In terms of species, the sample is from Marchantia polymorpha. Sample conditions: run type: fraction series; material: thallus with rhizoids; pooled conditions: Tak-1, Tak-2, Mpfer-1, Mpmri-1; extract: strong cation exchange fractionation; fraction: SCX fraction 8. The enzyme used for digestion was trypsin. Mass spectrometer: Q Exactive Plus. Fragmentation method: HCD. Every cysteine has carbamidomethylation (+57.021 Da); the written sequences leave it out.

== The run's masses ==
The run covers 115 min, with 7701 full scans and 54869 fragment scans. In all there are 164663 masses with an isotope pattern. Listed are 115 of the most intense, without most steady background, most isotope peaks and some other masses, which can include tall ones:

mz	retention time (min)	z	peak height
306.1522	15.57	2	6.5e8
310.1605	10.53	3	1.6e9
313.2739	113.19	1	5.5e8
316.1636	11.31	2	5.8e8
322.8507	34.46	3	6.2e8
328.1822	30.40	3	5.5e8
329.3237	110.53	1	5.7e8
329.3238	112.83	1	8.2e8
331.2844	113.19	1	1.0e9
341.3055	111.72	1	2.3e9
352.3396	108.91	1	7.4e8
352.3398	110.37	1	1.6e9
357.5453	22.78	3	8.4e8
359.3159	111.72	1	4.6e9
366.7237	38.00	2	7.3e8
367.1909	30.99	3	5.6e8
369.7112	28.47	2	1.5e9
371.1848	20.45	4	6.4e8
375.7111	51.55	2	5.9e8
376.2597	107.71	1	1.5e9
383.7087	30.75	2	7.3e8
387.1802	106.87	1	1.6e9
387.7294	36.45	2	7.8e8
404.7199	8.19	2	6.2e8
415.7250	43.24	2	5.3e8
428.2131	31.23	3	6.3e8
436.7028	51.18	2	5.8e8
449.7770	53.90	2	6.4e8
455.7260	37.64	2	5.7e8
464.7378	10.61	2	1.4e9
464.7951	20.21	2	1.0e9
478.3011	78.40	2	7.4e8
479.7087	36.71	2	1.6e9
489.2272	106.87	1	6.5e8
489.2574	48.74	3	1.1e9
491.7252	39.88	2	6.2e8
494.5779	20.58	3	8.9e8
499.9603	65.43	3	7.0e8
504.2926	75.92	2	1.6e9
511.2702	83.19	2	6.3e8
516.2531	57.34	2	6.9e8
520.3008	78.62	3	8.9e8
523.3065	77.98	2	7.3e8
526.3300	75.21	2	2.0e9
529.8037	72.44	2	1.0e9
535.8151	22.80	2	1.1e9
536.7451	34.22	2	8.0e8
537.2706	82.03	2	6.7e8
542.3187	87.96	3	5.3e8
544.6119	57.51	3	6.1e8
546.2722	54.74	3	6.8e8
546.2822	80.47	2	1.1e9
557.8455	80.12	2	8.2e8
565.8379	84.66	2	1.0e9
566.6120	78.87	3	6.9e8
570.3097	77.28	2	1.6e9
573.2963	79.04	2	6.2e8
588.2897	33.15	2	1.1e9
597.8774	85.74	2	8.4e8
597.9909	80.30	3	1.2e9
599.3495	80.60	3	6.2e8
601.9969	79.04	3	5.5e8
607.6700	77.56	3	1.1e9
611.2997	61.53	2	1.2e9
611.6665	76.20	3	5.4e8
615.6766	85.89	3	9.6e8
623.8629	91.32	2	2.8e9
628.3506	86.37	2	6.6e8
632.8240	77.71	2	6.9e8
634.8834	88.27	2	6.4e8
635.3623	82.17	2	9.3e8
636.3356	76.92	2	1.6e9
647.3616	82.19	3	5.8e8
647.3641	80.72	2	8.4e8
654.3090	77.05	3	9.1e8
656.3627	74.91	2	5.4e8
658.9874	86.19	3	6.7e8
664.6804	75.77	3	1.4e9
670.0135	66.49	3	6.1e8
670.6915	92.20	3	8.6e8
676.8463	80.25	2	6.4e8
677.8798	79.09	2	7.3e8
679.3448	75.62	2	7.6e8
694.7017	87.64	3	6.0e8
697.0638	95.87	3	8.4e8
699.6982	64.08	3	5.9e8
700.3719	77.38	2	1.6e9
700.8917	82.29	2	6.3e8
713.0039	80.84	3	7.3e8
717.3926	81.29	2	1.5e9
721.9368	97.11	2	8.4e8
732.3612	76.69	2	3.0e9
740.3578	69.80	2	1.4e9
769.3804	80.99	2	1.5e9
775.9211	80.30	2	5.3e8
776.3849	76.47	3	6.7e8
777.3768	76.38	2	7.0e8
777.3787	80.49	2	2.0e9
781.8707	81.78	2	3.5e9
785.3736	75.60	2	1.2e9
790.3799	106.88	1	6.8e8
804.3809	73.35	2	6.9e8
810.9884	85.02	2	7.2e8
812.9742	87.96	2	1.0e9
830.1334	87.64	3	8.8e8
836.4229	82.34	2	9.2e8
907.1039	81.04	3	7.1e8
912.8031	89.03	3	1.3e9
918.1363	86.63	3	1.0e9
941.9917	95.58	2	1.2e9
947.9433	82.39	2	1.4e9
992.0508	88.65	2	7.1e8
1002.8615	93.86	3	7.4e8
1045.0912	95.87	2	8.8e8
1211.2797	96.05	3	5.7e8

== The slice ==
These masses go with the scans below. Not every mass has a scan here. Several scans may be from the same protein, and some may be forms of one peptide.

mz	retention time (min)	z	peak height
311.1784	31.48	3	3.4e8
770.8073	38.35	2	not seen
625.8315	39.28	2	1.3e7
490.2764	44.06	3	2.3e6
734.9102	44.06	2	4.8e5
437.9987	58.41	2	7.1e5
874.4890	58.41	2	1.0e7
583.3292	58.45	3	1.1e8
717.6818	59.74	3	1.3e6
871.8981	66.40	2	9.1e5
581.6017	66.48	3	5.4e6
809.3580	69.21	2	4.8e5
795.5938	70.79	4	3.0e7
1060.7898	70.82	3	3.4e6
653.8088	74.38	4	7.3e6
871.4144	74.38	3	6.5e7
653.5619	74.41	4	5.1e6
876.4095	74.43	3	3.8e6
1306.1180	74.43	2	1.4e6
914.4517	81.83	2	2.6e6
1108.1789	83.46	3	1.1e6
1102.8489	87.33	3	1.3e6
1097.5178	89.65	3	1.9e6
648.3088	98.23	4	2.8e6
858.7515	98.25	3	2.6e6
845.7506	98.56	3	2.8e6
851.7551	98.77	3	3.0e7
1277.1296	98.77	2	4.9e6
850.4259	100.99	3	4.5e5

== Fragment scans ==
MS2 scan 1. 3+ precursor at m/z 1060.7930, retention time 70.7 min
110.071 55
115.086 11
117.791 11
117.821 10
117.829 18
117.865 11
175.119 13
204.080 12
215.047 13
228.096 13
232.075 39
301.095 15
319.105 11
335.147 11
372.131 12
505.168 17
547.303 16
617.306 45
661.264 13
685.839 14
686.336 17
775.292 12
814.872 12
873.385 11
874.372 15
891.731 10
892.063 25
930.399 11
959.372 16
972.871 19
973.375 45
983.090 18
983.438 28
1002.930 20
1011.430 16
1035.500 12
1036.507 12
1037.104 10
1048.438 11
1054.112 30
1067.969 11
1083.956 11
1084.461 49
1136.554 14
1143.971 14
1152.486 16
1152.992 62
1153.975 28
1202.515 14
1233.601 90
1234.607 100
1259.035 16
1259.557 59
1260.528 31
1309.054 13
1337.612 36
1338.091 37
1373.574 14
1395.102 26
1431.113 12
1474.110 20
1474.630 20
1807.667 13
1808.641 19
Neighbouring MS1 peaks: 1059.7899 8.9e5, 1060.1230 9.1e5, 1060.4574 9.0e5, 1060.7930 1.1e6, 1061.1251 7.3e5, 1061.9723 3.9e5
Rank 1: ACSADGVNVHYMEDEEHPTGTCAVLVCR selected as M+3
Match probability: 0.99
Source protein: Adenosine kinase (AXG93_48s1130, A0A176VX86)
Explained peaks: H immonium = 110.071, y1 = 175.119, a2 = 204.080, b2 = 232.075, b3-H2O = 301.095, b3 = 319.105, y2 = 335.147, b4-H2O = 372.131, b5 = 505.168, y4 = 547.303, y11++ = 617.306, b7 = 661.264, y12++ = 685.839, y12++ M+1 = 686.336, b8 = 775.292, y14++ = 814.872, b9 = 874.372, b17++ = 972.871, b17++ M+1 = 973.375, a10 = 983.438, b10 = 1011.430, y9 = 1035.500, y9 M+1 = 1036.507, parent-NH3+++ = 1054.112, y18++ = 1083.956, y18++ M+1 = 1084.461, y10 = 1136.554, y19-NH3++ = 1143.971, y19++ = 1152.486, y19++ M+1 = 1152.992, y11 = 1233.601, y11 M+1 = 1234.607, y21++ = 1259.035, b16 = 1807.667

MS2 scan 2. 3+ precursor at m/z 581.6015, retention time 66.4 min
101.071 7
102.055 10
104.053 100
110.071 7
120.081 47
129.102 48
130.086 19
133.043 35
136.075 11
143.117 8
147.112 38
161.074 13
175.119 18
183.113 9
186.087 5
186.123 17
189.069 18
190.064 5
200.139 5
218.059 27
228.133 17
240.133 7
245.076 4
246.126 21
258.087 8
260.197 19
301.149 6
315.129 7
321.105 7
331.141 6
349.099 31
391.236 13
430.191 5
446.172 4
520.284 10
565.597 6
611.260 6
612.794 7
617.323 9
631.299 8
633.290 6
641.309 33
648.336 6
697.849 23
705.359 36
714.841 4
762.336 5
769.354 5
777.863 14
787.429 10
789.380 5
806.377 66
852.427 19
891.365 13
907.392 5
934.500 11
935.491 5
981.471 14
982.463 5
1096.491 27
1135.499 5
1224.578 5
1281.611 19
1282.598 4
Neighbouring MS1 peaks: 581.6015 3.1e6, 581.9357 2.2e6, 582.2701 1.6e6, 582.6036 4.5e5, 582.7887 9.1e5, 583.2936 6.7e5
Rank 1: MGCIGKDEFGQEMIK
Match probability: 0.99
Source protein: Adenosine kinase (AXG93_48s1130, A0A176VX86)
Explained peaks: Q immonium = 101.071, E immonium = 102.055, M immonium = 104.053, F immonium = 120.081, y1-H2O = 129.102, y1-NH3 = 130.086, C(cam) immonium = 133.043, y1 = 147.112, a2 = 161.074, internal-GQ = 186.087, internal-GK = 186.123, b2 = 189.069, internal-GC-CO = 190.064, internal-GC = 218.059, internal-DE = 245.076, y2 = 260.197, internal-GKD = 301.149, internal-GQE = 315.129, a3 = 321.105, internal-GCI = 331.141, b3 = 349.099, y3 = 391.236, internal-GKDE = 430.191, internal-GQEM = 446.172, y4 = 520.284, y10++ = 612.794, y11++ = 641.309, y5 = 648.336, y12++ = 697.849, y6 = 705.359, y13-NH3++ = 769.354, y13++ = 777.863, y14++ = 806.377, y7 = 852.427, b8 = 891.365, y8 = 981.471, y9 = 1096.491, y10 = 1224.578, y11 = 1281.611

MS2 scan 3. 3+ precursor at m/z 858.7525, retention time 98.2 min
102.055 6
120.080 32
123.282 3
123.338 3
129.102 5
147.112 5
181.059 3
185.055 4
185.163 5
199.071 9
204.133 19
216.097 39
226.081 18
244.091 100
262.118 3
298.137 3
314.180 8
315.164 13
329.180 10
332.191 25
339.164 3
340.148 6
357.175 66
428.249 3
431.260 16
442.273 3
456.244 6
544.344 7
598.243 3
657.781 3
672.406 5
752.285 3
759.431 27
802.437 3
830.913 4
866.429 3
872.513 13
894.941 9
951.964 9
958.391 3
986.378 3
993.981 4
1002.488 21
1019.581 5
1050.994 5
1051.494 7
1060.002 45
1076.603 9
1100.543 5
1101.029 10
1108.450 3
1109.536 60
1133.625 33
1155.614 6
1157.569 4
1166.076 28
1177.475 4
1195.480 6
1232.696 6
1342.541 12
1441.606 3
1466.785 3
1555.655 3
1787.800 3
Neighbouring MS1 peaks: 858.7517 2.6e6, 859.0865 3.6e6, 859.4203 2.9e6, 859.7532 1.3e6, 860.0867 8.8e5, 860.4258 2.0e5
Rank 1: NEIVDTNGAGDSFVGGFLSQLVQGK + a sodium ion in place of a proton (+21.982 Da) (site open)
Match probability: 0.90
Source protein: Adenosine kinase (AXG93_48s1130, A0A176VX86)
Explained peaks: E immonium = 102.055, F immonium = 120.080, y1-H2O = 129.102, y1 = 147.112, y2 = 204.133, a2 = 216.097, b2-H2O = 226.081, b2 = 244.091, internal-GGF = 262.118, y3-H2O = 314.180, y3-NH3 = 315.164, a3 = 329.180, y3 = 332.191, b3-H2O = 339.164, b3-NH3 = 340.148, b3 = 357.175, y8-NH3++ = 428.249, y4 = 431.260, b4 = 456.244, y5 = 544.344, y6 = 672.406, y7 = 759.431, y16++ = 830.913, y17++ = 866.429, y8 = 872.513, y18++ = 894.941, y19++ = 951.964, y20-NH3++ = 993.981, y20++ = 1002.488, y9 = 1019.581, y21-H2O++ = 1050.994, y21-NH3++ = 1051.494, y21++ = 1060.002, y10 = 1076.603, y22-NH3++ = 1101.029, b11 = 1108.450, y22++ = 1109.536, y11 = 1133.625, y23-NH3++ = 1157.569, y23++ = 1166.076, b12-H2O = 1177.475, b12 = 1195.480, y12 = 1232.696, b13 = 1342.541, b14 = 1441.606, y14 = 1466.785, b16 = 1555.655

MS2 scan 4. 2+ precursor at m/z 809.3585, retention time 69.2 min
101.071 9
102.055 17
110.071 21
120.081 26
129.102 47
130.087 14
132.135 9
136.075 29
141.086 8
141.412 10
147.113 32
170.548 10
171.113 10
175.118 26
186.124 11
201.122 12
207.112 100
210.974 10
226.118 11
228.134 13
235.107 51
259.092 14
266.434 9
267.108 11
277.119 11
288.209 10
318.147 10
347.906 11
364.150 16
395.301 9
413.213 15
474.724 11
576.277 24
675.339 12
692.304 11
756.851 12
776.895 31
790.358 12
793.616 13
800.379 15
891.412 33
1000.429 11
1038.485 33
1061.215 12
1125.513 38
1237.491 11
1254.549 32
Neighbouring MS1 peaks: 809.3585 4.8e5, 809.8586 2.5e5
Rank 1: SFEESFTDVYHEK
Match probability: 0.99
Source protein: acid phosphatase (AXG93_150s1090, A0A176WDG5)
Explained peaks: E immonium = 102.055, H immonium = 110.071, F immonium = 120.081, y1-H2O = 129.102, y1-NH3 = 130.087, Y immonium = 136.075, y1 = 147.113, a2 = 207.112, b2 = 235.107, internal-EE = 259.092, internal-HE = 267.108, internal-FE = 277.119, b3 = 364.150, y3 = 413.213, y4 = 576.277, y5 = 675.339, y11++ = 692.304, y6 = 790.358, y7 = 891.412, y8 = 1038.485, y9 = 1125.513, y10 = 1254.549

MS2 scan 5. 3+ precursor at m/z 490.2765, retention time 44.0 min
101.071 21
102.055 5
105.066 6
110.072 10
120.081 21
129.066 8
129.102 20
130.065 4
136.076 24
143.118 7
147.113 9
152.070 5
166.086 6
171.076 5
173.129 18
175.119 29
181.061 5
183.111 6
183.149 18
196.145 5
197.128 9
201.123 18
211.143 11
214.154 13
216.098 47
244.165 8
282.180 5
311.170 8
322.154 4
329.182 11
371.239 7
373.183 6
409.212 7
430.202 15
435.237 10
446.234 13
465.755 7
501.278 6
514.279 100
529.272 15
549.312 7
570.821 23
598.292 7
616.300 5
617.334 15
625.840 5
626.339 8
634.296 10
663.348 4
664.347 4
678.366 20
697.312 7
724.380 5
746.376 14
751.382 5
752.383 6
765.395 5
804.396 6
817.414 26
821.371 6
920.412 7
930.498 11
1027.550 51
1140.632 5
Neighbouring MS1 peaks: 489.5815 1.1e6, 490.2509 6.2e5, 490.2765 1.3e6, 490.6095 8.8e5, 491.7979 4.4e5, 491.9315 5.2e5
Rank 1: ISQLPLAEGKQER
Match probability: 0.99
Source protein: Adenosine kinase (AXG93_48s1130, A0A176VX86)
Explained peaks: Q immonium = 101.071, E immonium = 102.055, a2 = 173.129, y1 = 175.119, b2-H2O = 183.111, internal-LP-CO = 183.149, b2 = 201.123, internal-LP = 211.143, internal-SQ = 216.098, internal-PLA = 282.180, b3-H2O = 311.170, b3 = 329.182, y7++ = 409.212, y8++ = 465.755, y9++ = 514.279, y10++ = 570.821, y5 = 617.334, y11-H2O++ = 625.840, y11-NH3++ = 626.339, y12++ = 678.366, y6 = 746.376, y7 = 817.414, y8 = 930.498, y9 = 1027.550, y10 = 1140.632
Probable second peptide in the scan: RTDGVSTSDIIM(ox)R, charge 3, m/z 489.58; its peaks: y2 = 322.154, b3 = 373.183, b4 = 430.202, y3 = 435.237, b5 = 529.272, b6 = 616.300, y5 = 663.348

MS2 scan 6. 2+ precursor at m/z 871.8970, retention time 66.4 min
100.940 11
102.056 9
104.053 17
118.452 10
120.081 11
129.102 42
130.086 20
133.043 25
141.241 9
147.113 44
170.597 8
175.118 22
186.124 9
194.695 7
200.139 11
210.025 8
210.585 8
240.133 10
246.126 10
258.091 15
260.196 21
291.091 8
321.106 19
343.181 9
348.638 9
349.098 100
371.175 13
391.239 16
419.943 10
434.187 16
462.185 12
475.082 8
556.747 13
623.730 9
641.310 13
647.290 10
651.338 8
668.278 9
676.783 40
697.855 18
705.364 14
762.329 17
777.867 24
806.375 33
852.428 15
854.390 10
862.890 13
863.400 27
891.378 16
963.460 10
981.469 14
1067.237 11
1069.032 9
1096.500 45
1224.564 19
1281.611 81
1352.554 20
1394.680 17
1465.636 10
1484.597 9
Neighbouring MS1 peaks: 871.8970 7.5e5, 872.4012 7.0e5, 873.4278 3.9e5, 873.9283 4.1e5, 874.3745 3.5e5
The same neutral mass as scan 2, at another charge and at about the same time. The peaks in common include that scan's y7, y8, y9, y11, y11++, y12++, y13++ and y14++.
Rank 1: MGCIGKDEFGQEMIK
Match probability: 0.99
Source protein: Adenosine kinase (AXG93_48s1130, A0A176VX86)
Explained peaks: E immonium = 102.056, M immonium = 104.053, F immonium = 120.081, y1-H2O = 129.102, y1-NH3 = 130.086, C(cam) immonium = 133.043, y1 = 147.113, internal-GK = 186.124, y2 = 260.196, a3 = 321.106, b3 = 349.098, y3 = 391.239, a4 = 434.187, b4 = 462.185, y11++ = 641.310, b6 = 647.290, b12-NH3++ = 668.278, b12++ = 676.783, y12++ = 697.855, y6 = 705.364, b7 = 762.329, y13++ = 777.867, y14++ = 806.375, y7 = 852.428, parent-H2O++ = 862.890, parent-NH3++ = 863.400, b8 = 891.378, y8-H2O = 963.460, y8 = 981.469, y9 = 1096.500, y11 = 1281.611, b12 = 1352.554, y12 = 1394.680

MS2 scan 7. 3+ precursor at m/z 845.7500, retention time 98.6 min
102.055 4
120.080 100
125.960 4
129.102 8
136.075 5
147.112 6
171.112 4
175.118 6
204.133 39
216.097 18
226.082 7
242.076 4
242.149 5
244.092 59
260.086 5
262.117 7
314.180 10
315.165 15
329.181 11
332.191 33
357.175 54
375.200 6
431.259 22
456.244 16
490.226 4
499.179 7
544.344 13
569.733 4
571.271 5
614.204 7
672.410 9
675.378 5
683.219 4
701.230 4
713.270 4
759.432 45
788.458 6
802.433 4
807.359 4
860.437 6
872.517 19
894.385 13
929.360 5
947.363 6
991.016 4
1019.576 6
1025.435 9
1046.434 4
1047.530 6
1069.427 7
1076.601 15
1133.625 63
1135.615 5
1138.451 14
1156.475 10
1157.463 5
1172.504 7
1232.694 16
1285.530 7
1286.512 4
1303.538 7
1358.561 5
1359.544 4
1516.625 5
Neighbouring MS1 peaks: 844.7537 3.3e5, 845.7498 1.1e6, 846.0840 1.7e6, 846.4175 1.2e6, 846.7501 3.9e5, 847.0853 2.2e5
Relative to scan 3, this peptide measures about 39.01 Da lighter. The peaks in common include that scan's y4, y5, y7, y8, y9, y10, y11 and y12. Shifted by that mass: scan 3's b12 to 1156.475, b13 to 1303.538.
Rank 1: NEIVDTN(-nh3)GAGDSFVGGFLSQLVQGK
Match probability: 0.65
Source protein: Adenosine kinase (AXG93_48s1130, A0A176VX86), if the peptide is right
Explained peaks: E immonium = 102.055, F immonium = 120.080, y1-H2O = 129.102, y1 = 147.112, y2 = 204.133, a2 = 216.097, b2-H2O = 226.082, internal-GDS-H2O = 242.076, internal-QL = 242.149, b2 = 244.092, internal-GDS = 260.086, internal-GGF = 262.117, y3-H2O = 314.180, y3-NH3 = 315.165, a3 = 329.181, y3 = 332.191, b3 = 357.175, internal-GGFL = 375.200, y4 = 431.259, b4 = 456.244, y5 = 544.344, b5 = 571.271, y7 = 759.432, y8 = 872.517, y9 = 1019.576, y10 = 1076.601, y11 = 1133.625, b12-H2O = 1138.451, b12 = 1156.475, y12 = 1232.694, b13-H2O = 1285.530, b13-NH3 = 1286.512, b13 = 1303.538

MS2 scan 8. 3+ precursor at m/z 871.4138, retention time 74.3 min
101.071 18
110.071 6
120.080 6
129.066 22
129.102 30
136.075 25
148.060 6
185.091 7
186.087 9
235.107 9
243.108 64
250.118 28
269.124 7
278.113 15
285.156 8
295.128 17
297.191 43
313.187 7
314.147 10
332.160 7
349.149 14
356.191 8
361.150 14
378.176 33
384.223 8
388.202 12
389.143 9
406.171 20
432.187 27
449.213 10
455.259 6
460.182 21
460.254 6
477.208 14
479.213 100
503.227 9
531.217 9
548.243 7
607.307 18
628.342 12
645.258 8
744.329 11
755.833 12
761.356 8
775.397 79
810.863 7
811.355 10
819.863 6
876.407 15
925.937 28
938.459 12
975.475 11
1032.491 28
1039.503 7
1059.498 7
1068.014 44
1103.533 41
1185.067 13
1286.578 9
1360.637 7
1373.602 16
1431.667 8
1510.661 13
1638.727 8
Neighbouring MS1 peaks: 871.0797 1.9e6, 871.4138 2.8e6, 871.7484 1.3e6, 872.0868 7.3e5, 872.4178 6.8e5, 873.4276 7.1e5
Rank 1: GANYAANVVIQHSSCTYPAKPSFE selected as M+1
Match probability: 0.99
Source protein: Adenosine kinase (AXG93_48s1130, A0A176VX86)
Explained peaks: a2 = 101.071, H immonium = 110.071, F immonium = 120.080, b2 = 129.066, Y immonium = 136.075, y1 = 148.060, internal-PS = 185.091, internal-AN = 186.087, internal-YA = 235.107, b3 = 243.108, internal-NY-CO = 250.118, internal-NY = 278.113, internal-ANV = 285.156, y2 = 295.128, internal-PAK = 297.191, internal-NVV = 313.187, internal-YPA = 332.160, internal-ANY = 349.149, internal-AANV = 356.191, a4 = 378.176, internal-ANVV = 384.223, y7++ = 388.202, b4-NH3 = 389.143, b4 = 406.171, a5 = 449.213, b5-NH3 = 460.182, internal-YPAK = 460.254, b5 = 477.208, y4 = 479.213, b6-NH3 = 531.217, b6 = 548.243, y5 = 607.307, internal-PAKPSF = 628.342, b7-NH3 = 645.258, b8-NH3 = 744.329, y13++ = 755.833, b8 = 761.356, y7 = 775.397, y14-H2O++ = 810.863, y14-NH3++ = 811.355, y14++ = 819.863, y15++ = 876.407, y16++ = 925.937, y8 = 938.459, y17++ = 975.475, y18++ = 1032.491, y9 = 1039.503, y19-NH3++ = 1059.498, y19++ = 1068.014, y20++ = 1103.533, y21++ = 1185.067, y11 = 1286.578, y12 = 1373.602, y13 = 1510.661, y14 = 1638.727

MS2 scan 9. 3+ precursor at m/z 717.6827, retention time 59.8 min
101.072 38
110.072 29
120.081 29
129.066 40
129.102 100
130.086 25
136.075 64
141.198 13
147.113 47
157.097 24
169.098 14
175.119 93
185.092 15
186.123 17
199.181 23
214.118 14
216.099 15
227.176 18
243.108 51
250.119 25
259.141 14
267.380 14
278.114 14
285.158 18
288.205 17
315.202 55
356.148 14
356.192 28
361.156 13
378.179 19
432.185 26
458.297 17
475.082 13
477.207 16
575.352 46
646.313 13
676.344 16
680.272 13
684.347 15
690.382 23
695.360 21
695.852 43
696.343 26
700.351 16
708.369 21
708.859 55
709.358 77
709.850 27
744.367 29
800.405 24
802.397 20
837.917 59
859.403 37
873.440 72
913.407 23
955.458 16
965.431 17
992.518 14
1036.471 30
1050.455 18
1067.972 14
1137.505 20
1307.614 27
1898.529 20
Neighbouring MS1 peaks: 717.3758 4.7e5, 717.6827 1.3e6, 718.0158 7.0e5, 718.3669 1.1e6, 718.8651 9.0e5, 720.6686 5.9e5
Rank 1: GANYAANVVIQHSSCTYPAK
Match probability: 0.99
Source protein: Adenosine kinase (AXG93_48s1130, A0A176VX86)
Explained peaks: a2 = 101.072, H immonium = 110.072, b2 = 129.066, y1-H2O = 129.102, y1-NH3 = 130.086, Y immonium = 136.075, y1 = 147.113, b3 = 243.108, internal-ANV = 285.158, y3 = 315.202, internal-AANV = 356.192, b5 = 477.207, y11++ = 646.313, y12++ = 695.852, y14++ = 802.397, y15++ = 837.917, y16++ = 873.440, y8 = 913.407, y9 = 1050.455

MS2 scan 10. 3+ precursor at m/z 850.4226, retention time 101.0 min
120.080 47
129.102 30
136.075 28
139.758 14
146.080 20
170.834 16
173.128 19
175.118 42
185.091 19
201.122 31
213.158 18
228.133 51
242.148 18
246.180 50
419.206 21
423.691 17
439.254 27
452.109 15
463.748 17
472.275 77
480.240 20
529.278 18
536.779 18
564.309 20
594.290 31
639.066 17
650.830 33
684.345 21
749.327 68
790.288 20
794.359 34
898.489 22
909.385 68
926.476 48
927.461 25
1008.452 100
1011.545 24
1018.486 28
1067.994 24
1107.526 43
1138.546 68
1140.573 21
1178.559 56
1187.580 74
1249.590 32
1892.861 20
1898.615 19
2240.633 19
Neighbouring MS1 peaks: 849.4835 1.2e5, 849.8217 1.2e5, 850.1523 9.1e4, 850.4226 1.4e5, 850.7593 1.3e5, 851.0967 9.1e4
Rank 1: ILM(ox)GM(ox)GNPLLDIAAVVDDDFLER
Match probability: 0.90
Source protein: Adenosine kinase (AXG93_48s1130, A0A176VX86)
Explained peaks: F immonium = 120.080, y1 = 175.118, internal-AAV = 242.148, internal-PLLD = 439.254, y4 = 564.309, b7 = 749.327, y6 = 794.359, y7 = 909.385, y8 = 1008.452, y9 = 1107.526, y10 = 1178.559, b11 = 1187.580, y11 = 1249.590

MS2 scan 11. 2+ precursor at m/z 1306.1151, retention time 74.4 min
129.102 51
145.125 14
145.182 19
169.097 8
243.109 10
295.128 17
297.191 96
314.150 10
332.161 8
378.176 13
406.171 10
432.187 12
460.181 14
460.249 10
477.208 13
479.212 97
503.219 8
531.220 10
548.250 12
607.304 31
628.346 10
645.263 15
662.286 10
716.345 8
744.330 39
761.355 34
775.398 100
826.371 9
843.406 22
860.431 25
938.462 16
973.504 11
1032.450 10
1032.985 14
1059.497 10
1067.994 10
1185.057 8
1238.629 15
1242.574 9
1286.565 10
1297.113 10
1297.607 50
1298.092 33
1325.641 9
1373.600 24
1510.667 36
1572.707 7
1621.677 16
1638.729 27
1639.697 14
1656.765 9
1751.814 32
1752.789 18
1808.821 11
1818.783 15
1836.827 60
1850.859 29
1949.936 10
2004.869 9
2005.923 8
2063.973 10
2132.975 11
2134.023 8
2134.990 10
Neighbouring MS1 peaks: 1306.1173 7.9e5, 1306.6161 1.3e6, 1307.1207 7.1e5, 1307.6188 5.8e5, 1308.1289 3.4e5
Against scan 9, this peptide measures about 460.19 Da heavier. Shared peaks include scan 9's b3 and b5. Moved by the same mass, divided by the ion's charge: that scan's y1 to 607.304 (y5 here), y3 to 775.398 (y7 here), y8 to 1373.600 (y12 here), y9 to 1510.667 (y13 here), y15++ to 1067.994 (y19++ here).
Rank 1: GANYAANVVIQHSSCTYPAKPSFE
Match probability: 0.99
Source protein: Adenosine kinase (AXG93_48s1130, A0A176VX86)
Explained peaks: internal-PA = 169.097, b3 = 243.109, y2 = 295.128, internal-PAK = 297.191, internal-YPA = 332.161, a4 = 378.176, b4 = 406.171, b5-NH3 = 460.181, b5 = 477.208, y4 = 479.212, b6-NH3 = 531.220, b6 = 548.250, y5 = 607.304, internal-PAKPSF = 628.346, b7-NH3 = 645.263, b7 = 662.286, b8-NH3 = 744.330, b8 = 761.355, y7 = 775.398, b9-NH3 = 843.406, b9 = 860.431, y8 = 938.462, b10 = 973.504, y19-NH3++ = 1059.497, y19++ = 1067.994, y21++ = 1185.057, b12 = 1238.629, y11 = 1286.565, parent-H2O++ = 1297.113, parent-NH3++ = 1297.607, b13 = 1325.641, y12 = 1373.600, y13 = 1510.667, b15 = 1572.707, y14-NH3 = 1621.677, y14 = 1638.729, b16-NH3 = 1656.765, y15 = 1751.814, a17 = 1808.821, b17 = 1836.827, y16 = 1850.859, y17 = 1949.936, y18 = 2063.973, y19 = 2134.990

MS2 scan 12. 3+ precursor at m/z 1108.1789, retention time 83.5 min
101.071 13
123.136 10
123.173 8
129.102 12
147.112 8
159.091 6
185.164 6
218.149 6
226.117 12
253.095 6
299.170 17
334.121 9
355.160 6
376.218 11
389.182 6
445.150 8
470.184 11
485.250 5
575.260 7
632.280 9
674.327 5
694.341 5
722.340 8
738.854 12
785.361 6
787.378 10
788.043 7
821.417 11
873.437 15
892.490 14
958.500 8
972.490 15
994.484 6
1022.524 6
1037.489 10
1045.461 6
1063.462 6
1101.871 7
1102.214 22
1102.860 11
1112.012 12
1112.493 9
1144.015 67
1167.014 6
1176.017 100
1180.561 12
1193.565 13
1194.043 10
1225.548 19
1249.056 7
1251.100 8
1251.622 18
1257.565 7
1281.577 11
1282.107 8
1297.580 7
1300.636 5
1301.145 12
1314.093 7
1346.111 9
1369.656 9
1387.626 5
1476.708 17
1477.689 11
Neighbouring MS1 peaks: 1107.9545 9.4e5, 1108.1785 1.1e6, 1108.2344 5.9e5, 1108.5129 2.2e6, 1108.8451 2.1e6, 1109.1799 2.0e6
Rank 1: VAQWM(ox)LQVPGATSYM(diox)GCIGKDEFGQEMIK
Match probability: 0.20
Other candidates: VAQWM(ox)LQVPGATSYMGCIGKDEFGQEM(diox)IK (0.15)
Positional isomers that this scan does not fully resolve.
Source protein: Adenosine kinase (AXG93_48s1130, A0A176VX86), if the peptide is right
Explained peaks, taking the likeliest candidate: Q immonium = 101.071, y1-H2O = 129.102, y1 = 147.112, W immonium = 159.091, internal-PGA = 226.117, b3 = 299.170, internal-M(ox)LQ = 389.182, b4 = 485.250, internal-QWM(ox)L = 575.260, b5 = 632.280, b7 = 873.437, b8 = 972.490, y18++ = 1063.462, y21-H2O++ = 1167.014, y21++ = 1176.017, b11-NH3 = 1180.561, y22++ = 1225.548, y24++ = 1346.111

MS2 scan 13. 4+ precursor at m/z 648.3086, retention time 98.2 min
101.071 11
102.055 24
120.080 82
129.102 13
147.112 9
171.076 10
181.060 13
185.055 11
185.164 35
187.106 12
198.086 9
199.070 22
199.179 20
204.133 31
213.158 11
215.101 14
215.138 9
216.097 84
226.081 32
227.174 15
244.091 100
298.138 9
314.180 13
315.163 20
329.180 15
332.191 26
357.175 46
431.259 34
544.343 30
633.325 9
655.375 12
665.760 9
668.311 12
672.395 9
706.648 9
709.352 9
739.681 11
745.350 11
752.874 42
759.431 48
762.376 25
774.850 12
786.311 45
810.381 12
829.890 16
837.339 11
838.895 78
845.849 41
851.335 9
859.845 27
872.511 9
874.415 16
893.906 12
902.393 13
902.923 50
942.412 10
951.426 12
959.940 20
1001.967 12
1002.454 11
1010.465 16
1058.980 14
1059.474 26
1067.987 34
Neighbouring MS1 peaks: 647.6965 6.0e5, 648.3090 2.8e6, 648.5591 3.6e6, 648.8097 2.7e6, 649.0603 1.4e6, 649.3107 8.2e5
Rank 1: no confident match

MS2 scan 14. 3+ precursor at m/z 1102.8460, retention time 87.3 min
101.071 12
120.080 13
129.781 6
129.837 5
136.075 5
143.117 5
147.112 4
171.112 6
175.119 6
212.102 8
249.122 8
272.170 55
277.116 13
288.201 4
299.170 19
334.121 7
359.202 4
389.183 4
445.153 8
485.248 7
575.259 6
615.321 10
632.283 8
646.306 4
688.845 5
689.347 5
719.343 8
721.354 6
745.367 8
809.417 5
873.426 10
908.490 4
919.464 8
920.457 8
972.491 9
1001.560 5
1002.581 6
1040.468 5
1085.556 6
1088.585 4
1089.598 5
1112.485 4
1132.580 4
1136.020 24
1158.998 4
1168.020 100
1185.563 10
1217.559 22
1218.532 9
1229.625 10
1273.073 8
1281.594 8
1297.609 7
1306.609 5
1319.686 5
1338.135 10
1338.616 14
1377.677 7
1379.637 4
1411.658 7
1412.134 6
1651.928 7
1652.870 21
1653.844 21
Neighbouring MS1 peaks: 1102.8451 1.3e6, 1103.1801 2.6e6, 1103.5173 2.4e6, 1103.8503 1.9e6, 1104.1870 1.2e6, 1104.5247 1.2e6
Rank 1: VAQWM(ox)LQVPGATSYMGCIGKDEFGQEM(ox)IK
Match probability: 0.90
Source protein: Adenosine kinase (AXG93_48s1130, A0A176VX86)
Explained peaks: Q immonium = 101.071, F immonium = 120.080, Y immonium = 136.075, a2 = 143.117, y1 = 147.112, b2 = 171.112, internal-EF-CO = 249.122, internal-EF = 277.116, b3 = 299.170, internal-WM(ox) = 334.121, internal-M(ox)LQ = 389.183, b4 = 485.248, internal-QWM(ox)L = 575.259, b5 = 632.283, y6 = 721.354, b6 = 745.367, b7 = 873.426, b8-CH4SO = 908.490, b8 = 972.491, y9 = 1112.485, y21-CH4SO++ = 1136.020, y21++ = 1168.020, y22-CH4SO++ = 1185.563, y22++ = 1217.559, y23-NH3++ = 1273.073, y23++ = 1281.594, y11 = 1297.609, y24++ = 1338.135, y25-CH4SO++ = 1379.637, y25++ = 1411.658

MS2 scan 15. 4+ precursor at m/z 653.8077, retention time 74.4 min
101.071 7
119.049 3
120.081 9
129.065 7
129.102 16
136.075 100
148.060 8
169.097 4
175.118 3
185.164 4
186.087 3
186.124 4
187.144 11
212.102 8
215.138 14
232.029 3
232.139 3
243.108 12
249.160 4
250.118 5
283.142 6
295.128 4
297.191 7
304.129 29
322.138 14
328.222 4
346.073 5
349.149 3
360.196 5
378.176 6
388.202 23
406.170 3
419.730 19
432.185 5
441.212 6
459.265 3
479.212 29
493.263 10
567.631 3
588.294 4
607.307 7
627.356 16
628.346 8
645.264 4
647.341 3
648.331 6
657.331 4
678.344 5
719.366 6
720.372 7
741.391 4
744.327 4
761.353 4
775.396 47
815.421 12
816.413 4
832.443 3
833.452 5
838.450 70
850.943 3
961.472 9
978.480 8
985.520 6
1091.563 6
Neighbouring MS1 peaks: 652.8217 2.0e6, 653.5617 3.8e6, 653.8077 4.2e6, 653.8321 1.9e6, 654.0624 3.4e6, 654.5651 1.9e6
Against scan 11, this peptide measures about 0.99 Da heavier. Recurring here: scan 11's b3, b4, b8, y2, y4, y5 and y7.
Rank 1: GANYAANVVIQ(deam)HSSCTYPAKPSFE
Match probability: 0.55
Other candidates: GANYAAN(deam)VVIQHSSCTYPAKPSFE (0.25); GANYAANVVIQHSSCTYPAKPSFE selected as M+1 (0.10)
A deamidated peptide is hard to tell from a heavier isotope of the unmodified one.
Source protein: Adenosine kinase (AXG93_48s1130, A0A176VX86)
Explained peaks, taking the likeliest candidate: a2 = 101.071, F immonium = 120.081, b2 = 129.065, Y immonium = 136.075, y1 = 148.060, internal-PA = 169.097, internal-AN = 186.087, b3 = 243.108, y2 = 295.128, internal-PAK = 297.191, internal-ANY = 349.149, a4 = 378.176, y7++ = 388.202, b4 = 406.170, y4 = 479.212, y5 = 607.307, internal-PAKPSF = 628.346, b7-NH3 = 645.264, y6 = 678.344, b8-NH3 = 744.327, b8 = 761.353, y7 = 775.396

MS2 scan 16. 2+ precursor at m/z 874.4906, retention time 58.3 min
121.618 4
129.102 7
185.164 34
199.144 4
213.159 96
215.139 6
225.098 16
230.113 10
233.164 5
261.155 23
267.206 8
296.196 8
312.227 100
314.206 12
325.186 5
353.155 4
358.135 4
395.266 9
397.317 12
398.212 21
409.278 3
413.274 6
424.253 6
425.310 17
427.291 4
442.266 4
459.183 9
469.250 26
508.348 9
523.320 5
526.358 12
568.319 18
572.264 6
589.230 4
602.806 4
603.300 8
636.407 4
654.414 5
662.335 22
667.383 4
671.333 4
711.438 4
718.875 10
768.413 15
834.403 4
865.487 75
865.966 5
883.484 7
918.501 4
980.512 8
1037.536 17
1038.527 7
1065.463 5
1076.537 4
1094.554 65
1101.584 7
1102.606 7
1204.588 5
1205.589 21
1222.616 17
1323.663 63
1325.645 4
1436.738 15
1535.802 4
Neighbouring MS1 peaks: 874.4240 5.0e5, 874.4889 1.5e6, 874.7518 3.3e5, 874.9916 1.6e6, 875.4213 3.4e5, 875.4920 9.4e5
Rank 1: IVVITQGGDPTVVAHGGK
Match probability: 0.99
Source protein: Adenosine kinase (AXG93_48s1130, A0A176VX86)
Explained peaks: y1-H2O = 129.102, a2 = 185.164, internal-VV = 199.144, b2 = 213.159, internal-IT = 215.139, internal-TQ = 230.113, y3 = 261.155, internal-VIT-H2O = 296.196, b3 = 312.227, internal-VIT = 314.206, internal-QGGD = 358.135, a4 = 397.317, y4 = 398.212, internal-VVIT = 413.274, b4 = 425.310, internal-VITQ = 442.266, y5 = 469.250, b5-H2O = 508.348, b5 = 526.358, y6 = 568.319, y13-H2O++ = 602.806, y13-NH3++ = 603.300, b6-H2O = 636.407, b6 = 654.414, y14++ = 662.335, y7 = 667.383, b7 = 711.438, y15++ = 718.875, y16++ = 768.413, y9 = 865.487, parent-NH3++ = 865.966, b9 = 883.484, y10 = 980.512, y11 = 1037.536, y12-H2O = 1076.537, y12 = 1094.554, y13-H2O = 1204.588, y13-NH3 = 1205.589, y13 = 1222.616, y14 = 1323.663, y15 = 1436.738, y16 = 1535.802

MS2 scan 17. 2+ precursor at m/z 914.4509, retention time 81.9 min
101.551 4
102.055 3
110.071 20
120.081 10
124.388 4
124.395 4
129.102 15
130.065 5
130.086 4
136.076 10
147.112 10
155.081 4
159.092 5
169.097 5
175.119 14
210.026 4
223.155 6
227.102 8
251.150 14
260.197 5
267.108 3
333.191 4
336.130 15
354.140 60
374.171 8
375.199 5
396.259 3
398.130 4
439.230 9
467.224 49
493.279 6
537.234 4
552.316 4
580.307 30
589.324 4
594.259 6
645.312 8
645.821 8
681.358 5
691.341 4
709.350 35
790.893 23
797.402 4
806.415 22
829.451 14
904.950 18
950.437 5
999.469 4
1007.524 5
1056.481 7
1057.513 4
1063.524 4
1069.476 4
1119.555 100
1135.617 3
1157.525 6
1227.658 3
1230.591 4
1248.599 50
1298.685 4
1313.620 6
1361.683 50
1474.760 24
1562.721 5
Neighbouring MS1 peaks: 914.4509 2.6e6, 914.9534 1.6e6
Rank 1: SEHLLEPTNWFVAER
Match probability: 0.99
Source protein: Adenosine kinase (AXG93_48s1130, A0A176VX86)
Explained peaks: E immonium = 102.055, H immonium = 110.071, F immonium = 120.081, W immonium = 159.092, y1 = 175.119, internal-HL-CO = 223.155, internal-EP = 227.102, internal-HL = 251.150, internal-EH = 267.108, b3-H2O = 336.130, b3 = 354.140, y3 = 375.199, a4 = 439.230, b4 = 467.224, internal-EHLL = 493.279, a5 = 552.316, b5 = 580.307, a6 = 681.358, b6-H2O = 691.341, b6 = 709.350, y9 = 1119.555, y10-H2O = 1230.591, y10 = 1248.599, y11 = 1361.683, y12 = 1474.760

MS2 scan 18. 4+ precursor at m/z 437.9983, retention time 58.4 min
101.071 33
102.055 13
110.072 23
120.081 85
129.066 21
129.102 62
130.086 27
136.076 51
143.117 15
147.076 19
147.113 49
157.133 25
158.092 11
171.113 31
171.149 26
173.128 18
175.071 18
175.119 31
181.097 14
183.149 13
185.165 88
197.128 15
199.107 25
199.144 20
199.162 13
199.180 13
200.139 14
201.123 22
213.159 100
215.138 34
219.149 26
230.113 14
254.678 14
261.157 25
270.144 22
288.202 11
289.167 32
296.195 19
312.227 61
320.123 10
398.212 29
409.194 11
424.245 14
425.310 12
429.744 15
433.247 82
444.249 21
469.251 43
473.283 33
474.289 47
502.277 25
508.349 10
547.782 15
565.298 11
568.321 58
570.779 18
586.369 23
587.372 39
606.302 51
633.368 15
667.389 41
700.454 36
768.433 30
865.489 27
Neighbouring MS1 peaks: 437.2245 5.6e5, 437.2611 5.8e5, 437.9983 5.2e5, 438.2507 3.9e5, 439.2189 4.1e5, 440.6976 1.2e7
Rank 1: IVVITQGGDPTVVAHGGK selected as M+1
Match probability: 0.99
Source protein: Adenosine kinase (AXG93_48s1130, A0A176VX86)
Explained peaks: Q immonium = 101.071, H immonium = 110.072, y1-H2O = 129.102, y1-NH3 = 130.086, internal-VA-CO = 143.117, y1 = 147.113, internal-VA = 171.113, internal-VV-CO = 171.149, internal-TV-CO = 173.128, internal-PT-H2O = 181.097, a2 = 185.165, internal-IT-H2O = 197.128, internal-PT = 199.107, internal-VV = 199.144, internal-TV = 201.123, b2 = 213.159, internal-IT = 215.138, internal-TQ = 230.113, y3 = 261.157, y9+++ = 289.167, b3 = 312.227, y4 = 398.212, y9-H2O++ = 424.245, b4 = 425.310, y9++ = 433.247, y5 = 469.251, b5-H2O = 508.349, y12++ = 547.782, y6 = 568.321, y7 = 667.389, y8 = 768.433, y9 = 865.489

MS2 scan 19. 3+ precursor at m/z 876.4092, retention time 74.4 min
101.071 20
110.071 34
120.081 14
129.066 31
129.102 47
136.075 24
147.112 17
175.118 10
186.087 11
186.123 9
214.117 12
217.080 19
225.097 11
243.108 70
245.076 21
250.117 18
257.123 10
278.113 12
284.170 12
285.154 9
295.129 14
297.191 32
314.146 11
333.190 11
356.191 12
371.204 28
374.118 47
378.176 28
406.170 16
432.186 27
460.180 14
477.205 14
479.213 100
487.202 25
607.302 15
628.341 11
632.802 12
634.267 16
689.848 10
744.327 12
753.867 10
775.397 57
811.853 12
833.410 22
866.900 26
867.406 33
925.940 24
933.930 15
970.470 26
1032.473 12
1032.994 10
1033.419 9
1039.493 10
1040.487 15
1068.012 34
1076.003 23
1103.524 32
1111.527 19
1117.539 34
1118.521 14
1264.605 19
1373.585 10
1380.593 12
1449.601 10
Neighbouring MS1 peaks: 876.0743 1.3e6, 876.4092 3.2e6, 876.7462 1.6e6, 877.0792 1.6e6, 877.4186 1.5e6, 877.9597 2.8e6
Relative to scan 11, this peptide measures about 15.99 Da heavier. Shared peaks include scan 11's b3, b4, b5, y2, y4, y5, y7 and y12. Moved by the same mass, divided by the ion's charge: that scan's y19++ to 1076.003.
Rank 1: GANYAANVVIQH(ox)SSCTYPAKPSFE
Match probability: 0.70
Source protein: Adenosine kinase (AXG93_48s1130, A0A176VX86), if the peptide is right
Explained peaks: a2 = 101.071, H immonium = 110.071, F immonium = 120.081, b2 = 129.066, Y immonium = 136.075, b3-H2O = 225.097, b3 = 243.108, internal-AAN = 257.123, internal-ANV = 285.154, y2 = 295.129, internal-PAK = 297.191, internal-AANV = 356.191, a4 = 378.176, b4 = 406.170, b5-NH3 = 460.180, b5 = 477.205, y4 = 479.213, y5 = 607.302, internal-PAKPSF = 628.341, b8-NH3 = 744.327, y7 = 775.397, y16++ = 933.930, y9 = 1039.493, y18++ = 1040.487, y19++ = 1076.003, y20++ = 1111.527, y12 = 1373.585

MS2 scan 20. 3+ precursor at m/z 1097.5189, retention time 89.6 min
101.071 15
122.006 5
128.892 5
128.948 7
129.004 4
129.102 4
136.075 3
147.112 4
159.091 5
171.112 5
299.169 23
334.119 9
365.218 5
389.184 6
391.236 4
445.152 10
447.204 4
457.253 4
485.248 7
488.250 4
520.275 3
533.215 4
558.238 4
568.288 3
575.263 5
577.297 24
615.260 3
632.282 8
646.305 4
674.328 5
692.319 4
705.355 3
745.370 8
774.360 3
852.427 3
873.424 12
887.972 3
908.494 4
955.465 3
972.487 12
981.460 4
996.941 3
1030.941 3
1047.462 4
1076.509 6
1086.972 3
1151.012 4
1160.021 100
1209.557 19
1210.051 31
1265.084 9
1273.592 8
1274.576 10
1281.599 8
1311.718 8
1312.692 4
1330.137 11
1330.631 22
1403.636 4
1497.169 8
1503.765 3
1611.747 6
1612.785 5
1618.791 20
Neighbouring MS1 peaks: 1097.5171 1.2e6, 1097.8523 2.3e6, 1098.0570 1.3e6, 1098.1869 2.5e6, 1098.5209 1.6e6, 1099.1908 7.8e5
Relative to scan 14, this peptide measures about 15.98 Da lighter. The peaks in common include that scan's b2, b3, b4, b5, b6, b7, b8 and y1. Moved by the same mass, divided by the ion's charge: that scan's y21++ to 1160.021, y22++ to 1209.557, y23++ to 1273.592, y24++ to 1330.137.
Rank 1: VAQWM(ox)LQVPGATSYMGCIGKDEFGQEMIK
Match probability: 0.98
Source protein: Adenosine kinase (AXG93_48s1130, A0A176VX86)
Explained peaks: Q immonium = 101.071, y1-H2O = 129.102, Y immonium = 136.075, y1 = 147.112, W immonium = 159.091, b2 = 171.112, b3 = 299.169, internal-WM(ox) = 334.119, internal-M(ox)LQ = 389.184, y3 = 391.236, internal-WM(ox)L = 447.204, a4 = 457.253, b4 = 485.248, internal-M(ox)LQV = 488.250, y4 = 520.275, internal-AQWM(ox) = 533.215, b5-CH4SO = 568.288, internal-QWM(ox)L = 575.263, b5-NH3 = 615.260, b5 = 632.282, y6 = 705.355, b6 = 745.370, y7 = 852.427, b7 = 873.424, b8-CH4SO = 908.494, b8-NH3 = 955.465, b8 = 972.487, y8 = 981.460, y17++ = 996.941, y18++ = 1047.462, y21-H2O++ = 1151.012, y21++ = 1160.021, y22++ = 1209.557, y22++ M+1 = 1210.051, y23-NH3++ = 1265.084, y23++ = 1273.592, y11 = 1281.599, y24++ = 1330.137, y24++ M+1 = 1330.631, y25++ = 1403.636, y14 = 1611.747
Probable second peptide in the scan: AAYDRDSNIASLLLDPDFAK, charge 2, m/z 1098.05; its peaks: y3 = 365.218, y5 = 577.297, y6 = 692.319, b14 = 1503.765, b15 = 1618.791

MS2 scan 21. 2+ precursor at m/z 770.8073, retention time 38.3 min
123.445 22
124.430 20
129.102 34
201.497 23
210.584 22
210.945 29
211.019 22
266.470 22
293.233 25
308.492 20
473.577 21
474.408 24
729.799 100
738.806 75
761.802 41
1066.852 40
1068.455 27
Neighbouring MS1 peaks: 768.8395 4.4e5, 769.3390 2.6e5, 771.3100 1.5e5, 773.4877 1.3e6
Rank 1: unidentified

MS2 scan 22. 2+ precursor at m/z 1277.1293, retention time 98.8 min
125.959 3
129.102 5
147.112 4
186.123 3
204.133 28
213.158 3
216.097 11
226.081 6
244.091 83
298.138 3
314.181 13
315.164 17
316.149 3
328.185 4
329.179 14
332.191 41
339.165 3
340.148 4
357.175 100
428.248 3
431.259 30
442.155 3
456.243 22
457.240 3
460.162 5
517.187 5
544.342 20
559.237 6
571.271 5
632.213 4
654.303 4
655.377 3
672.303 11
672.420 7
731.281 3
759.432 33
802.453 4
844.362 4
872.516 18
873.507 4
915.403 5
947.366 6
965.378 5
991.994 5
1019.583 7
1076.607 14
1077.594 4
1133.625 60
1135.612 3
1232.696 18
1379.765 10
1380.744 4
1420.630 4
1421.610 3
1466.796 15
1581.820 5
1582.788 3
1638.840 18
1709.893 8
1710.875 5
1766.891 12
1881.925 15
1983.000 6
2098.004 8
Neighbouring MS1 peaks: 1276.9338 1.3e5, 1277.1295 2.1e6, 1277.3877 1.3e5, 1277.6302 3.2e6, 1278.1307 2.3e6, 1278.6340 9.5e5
Compared with scan 3, this peptide measures about 20.99 Da lighter. Recurring here: scan 3's y5, y7, y8, y9, y10, y11, y12 and y14. Moved by the same mass, divided by the ion's charge: that scan's b14 to 1420.630, y20++ to 991.994.
Rank 1: NEIVDTN(deam)GAGDSFVGGFLSQLVQGK
Match probability: 0.99
Source protein: Adenosine kinase (AXG93_48s1130, A0A176VX86)
Explained peaks: y1-H2O = 129.102, y1 = 147.112, y2-H2O = 186.123, y2 = 204.133, internal-IV = 213.158, a2 = 216.097, b2-H2O = 226.081, b2 = 244.091, internal-VDT-H2O = 298.138, y3-H2O = 314.181, y3-NH3 = 315.164, internal-VDT = 316.149, internal-IVD = 328.185, a3 = 329.179, y3 = 332.191, b3-H2O = 339.165, b3-NH3 = 340.148, b3 = 357.175, a4 = 428.248, y4 = 431.259, b4 = 456.243, y5 = 544.342, b5 = 571.271, b6-H2O = 654.303, y6-NH3 = 655.377, y7 = 759.432, b8 = 844.362, y8 = 872.516, b9 = 915.403, y20++ = 991.994, y9 = 1019.583, y10 = 1076.607, y11 = 1133.625, y12 = 1232.696, y13 = 1379.765, b14 = 1420.630, y14 = 1466.796, y15 = 1581.820, y16 = 1638.840, y17 = 1709.893, y18 = 1766.891, y19 = 1881.925, y21 = 2098.004

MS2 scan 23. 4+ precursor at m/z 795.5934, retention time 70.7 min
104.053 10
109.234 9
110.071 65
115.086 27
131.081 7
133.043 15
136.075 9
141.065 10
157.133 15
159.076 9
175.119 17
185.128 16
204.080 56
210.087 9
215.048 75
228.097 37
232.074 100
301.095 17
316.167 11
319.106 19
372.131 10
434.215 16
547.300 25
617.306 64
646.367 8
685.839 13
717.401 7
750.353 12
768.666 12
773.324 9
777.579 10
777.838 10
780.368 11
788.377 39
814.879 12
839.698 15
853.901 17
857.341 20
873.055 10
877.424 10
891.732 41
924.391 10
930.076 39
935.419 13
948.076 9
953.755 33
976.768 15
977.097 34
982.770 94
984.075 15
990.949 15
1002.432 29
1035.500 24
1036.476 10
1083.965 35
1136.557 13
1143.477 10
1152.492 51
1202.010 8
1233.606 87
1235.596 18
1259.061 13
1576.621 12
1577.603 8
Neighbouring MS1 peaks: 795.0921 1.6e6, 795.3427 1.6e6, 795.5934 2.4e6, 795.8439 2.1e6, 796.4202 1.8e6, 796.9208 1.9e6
Rank 1: ACSADGVNVHYMEDEEHPTGTCAVLVCR selected as M+2
Match probability: 0.98
Source protein: Adenosine kinase (AXG93_48s1130, A0A176VX86)
Explained peaks: M immonium = 104.053, H immonium = 110.071, internal-SA-CO = 131.081, C(cam) immonium = 133.043, Y immonium = 136.075, internal-SA-H2O = 141.065, internal-SA = 159.076, y1 = 175.119, a2 = 204.080, b2 = 232.074, b3-H2O = 301.095, b3 = 319.106, b4-H2O = 372.131, y3 = 434.215, y4 = 547.300, y11++ = 617.306, y5 = 646.367, y12++ = 685.839, y6 = 717.401, y13++ = 750.353, y19+++ = 768.666, y14++ = 814.879, y21+++ = 839.698, b9-NH3 = 857.341, y7 = 877.424, y23+++ = 891.732, y24+++ = 930.076, y25+++ = 953.755, y26+++ = 982.770, y17++ = 1002.432, y9 = 1035.500, y18++ = 1083.965, y10 = 1136.557, y19-H2O++ = 1143.477, y19++ = 1152.492, y20++ = 1202.010, y11 = 1233.606, y21++ = 1259.061

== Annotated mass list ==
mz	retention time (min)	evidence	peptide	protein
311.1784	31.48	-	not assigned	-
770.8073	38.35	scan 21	not assigned	-
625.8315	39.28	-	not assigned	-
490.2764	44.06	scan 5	ISQLPLAEGKQER	Adenosine kinase (A0A176VX86)
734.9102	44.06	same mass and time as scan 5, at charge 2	ISQLPLAEGKQER	Adenosine kinase (A0A176VX86)
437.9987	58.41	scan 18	IVVITQGGDPTVVAHGGK selected as M+1	Adenosine kinase (A0A176VX86)
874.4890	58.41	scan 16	IVVITQGGDPTVVAHGGK	Adenosine kinase (A0A176VX86)
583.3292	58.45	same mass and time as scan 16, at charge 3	IVVITQGGDPTVVAHGGK	Adenosine kinase (A0A176VX86)
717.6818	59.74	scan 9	GANYAANVVIQHSSCTYPAK	Adenosine kinase (A0A176VX86)
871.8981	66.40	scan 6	MGCIGKDEFGQEMIK	Adenosine kinase (A0A176VX86)
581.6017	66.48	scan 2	MGCIGKDEFGQEMIK	Adenosine kinase (A0A176VX86)
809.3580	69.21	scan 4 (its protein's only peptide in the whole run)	SFEESFTDVYHEK	acid phosphatase (A0A176WDG5) (rests on one peptide)
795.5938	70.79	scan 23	ACSADGVNVHYMEDEEHPTGTCAVLVCR selected as M+2	Adenosine kinase (A0A176VX86)
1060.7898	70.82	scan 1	ACSADGVNVHYMEDEEHPTGTCAVLVCR selected as M+3	Adenosine kinase (A0A176VX86)
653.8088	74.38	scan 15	GANYAANVVIQ(deam)HSSCTYPAKPSFE (uncertain)	Adenosine kinase (A0A176VX86)
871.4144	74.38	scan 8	GANYAANVVIQHSSCTYPAKPSFE selected as M+1	Adenosine kinase (A0A176VX86)
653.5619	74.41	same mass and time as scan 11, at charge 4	GANYAANVVIQHSSCTYPAKPSFE	Adenosine kinase (A0A176VX86)
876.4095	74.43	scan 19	GANYAANVVIQH(ox)SSCTYPAKPSFE (uncertain)	Adenosine kinase (A0A176VX86), if the peptide is right
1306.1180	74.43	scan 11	GANYAANVVIQHSSCTYPAKPSFE	Adenosine kinase (A0A176VX86)
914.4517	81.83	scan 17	SEHLLEPTNWFVAER	Adenosine kinase (A0A176VX86)
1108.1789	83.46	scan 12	VAQWM(ox)LQVPGATSYM(diox)GCIGKDEFGQEMIK (only a guess)	Adenosine kinase (A0A176VX86), if the peptide is right
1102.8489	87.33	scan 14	VAQWM(ox)LQVPGATSYMGCIGKDEFGQEM(ox)IK	Adenosine kinase (A0A176VX86)
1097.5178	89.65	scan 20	VAQWM(ox)LQVPGATSYMGCIGKDEFGQEMIK	Adenosine kinase (A0A176VX86)
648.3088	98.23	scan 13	not assigned	-
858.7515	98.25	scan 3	NEIVDTNGAGDSFVGGFLSQLVQGK + a sodium ion in place of a proton (+21.982 Da) (site open)	Adenosine kinase (A0A176VX86)
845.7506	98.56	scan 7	NEIVDTN(-nh3)GAGDSFVGGFLSQLVQGK (uncertain)	Adenosine kinase (A0A176VX86), if the peptide is right
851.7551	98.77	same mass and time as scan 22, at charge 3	NEIVDTN(deam)GAGDSFVGGFLSQLVQGK	Adenosine kinase (A0A176VX86)
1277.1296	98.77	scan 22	NEIVDTN(deam)GAGDSFVGGFLSQLVQGK	Adenosine kinase (A0A176VX86)
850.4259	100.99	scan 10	ILM(ox)GM(ox)GNPLLDIAAVVDDDFLER	Adenosine kinase (A0A176VX86)

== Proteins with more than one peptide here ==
- Scans 1, 2, 3, 5, 6, 8, 9, 10, 11, 14, 15, 16, 17, 18, 20, 22 and 23: 10 peptides of Adenosine kinase (AXG93_48s1130, A0A176VX86). These scans cover residues 14-36, 78-134, 151-165, 252-282, 294-318 and 326-349 of its 349 residues. Scans 7, 12 and 19 may belong here too.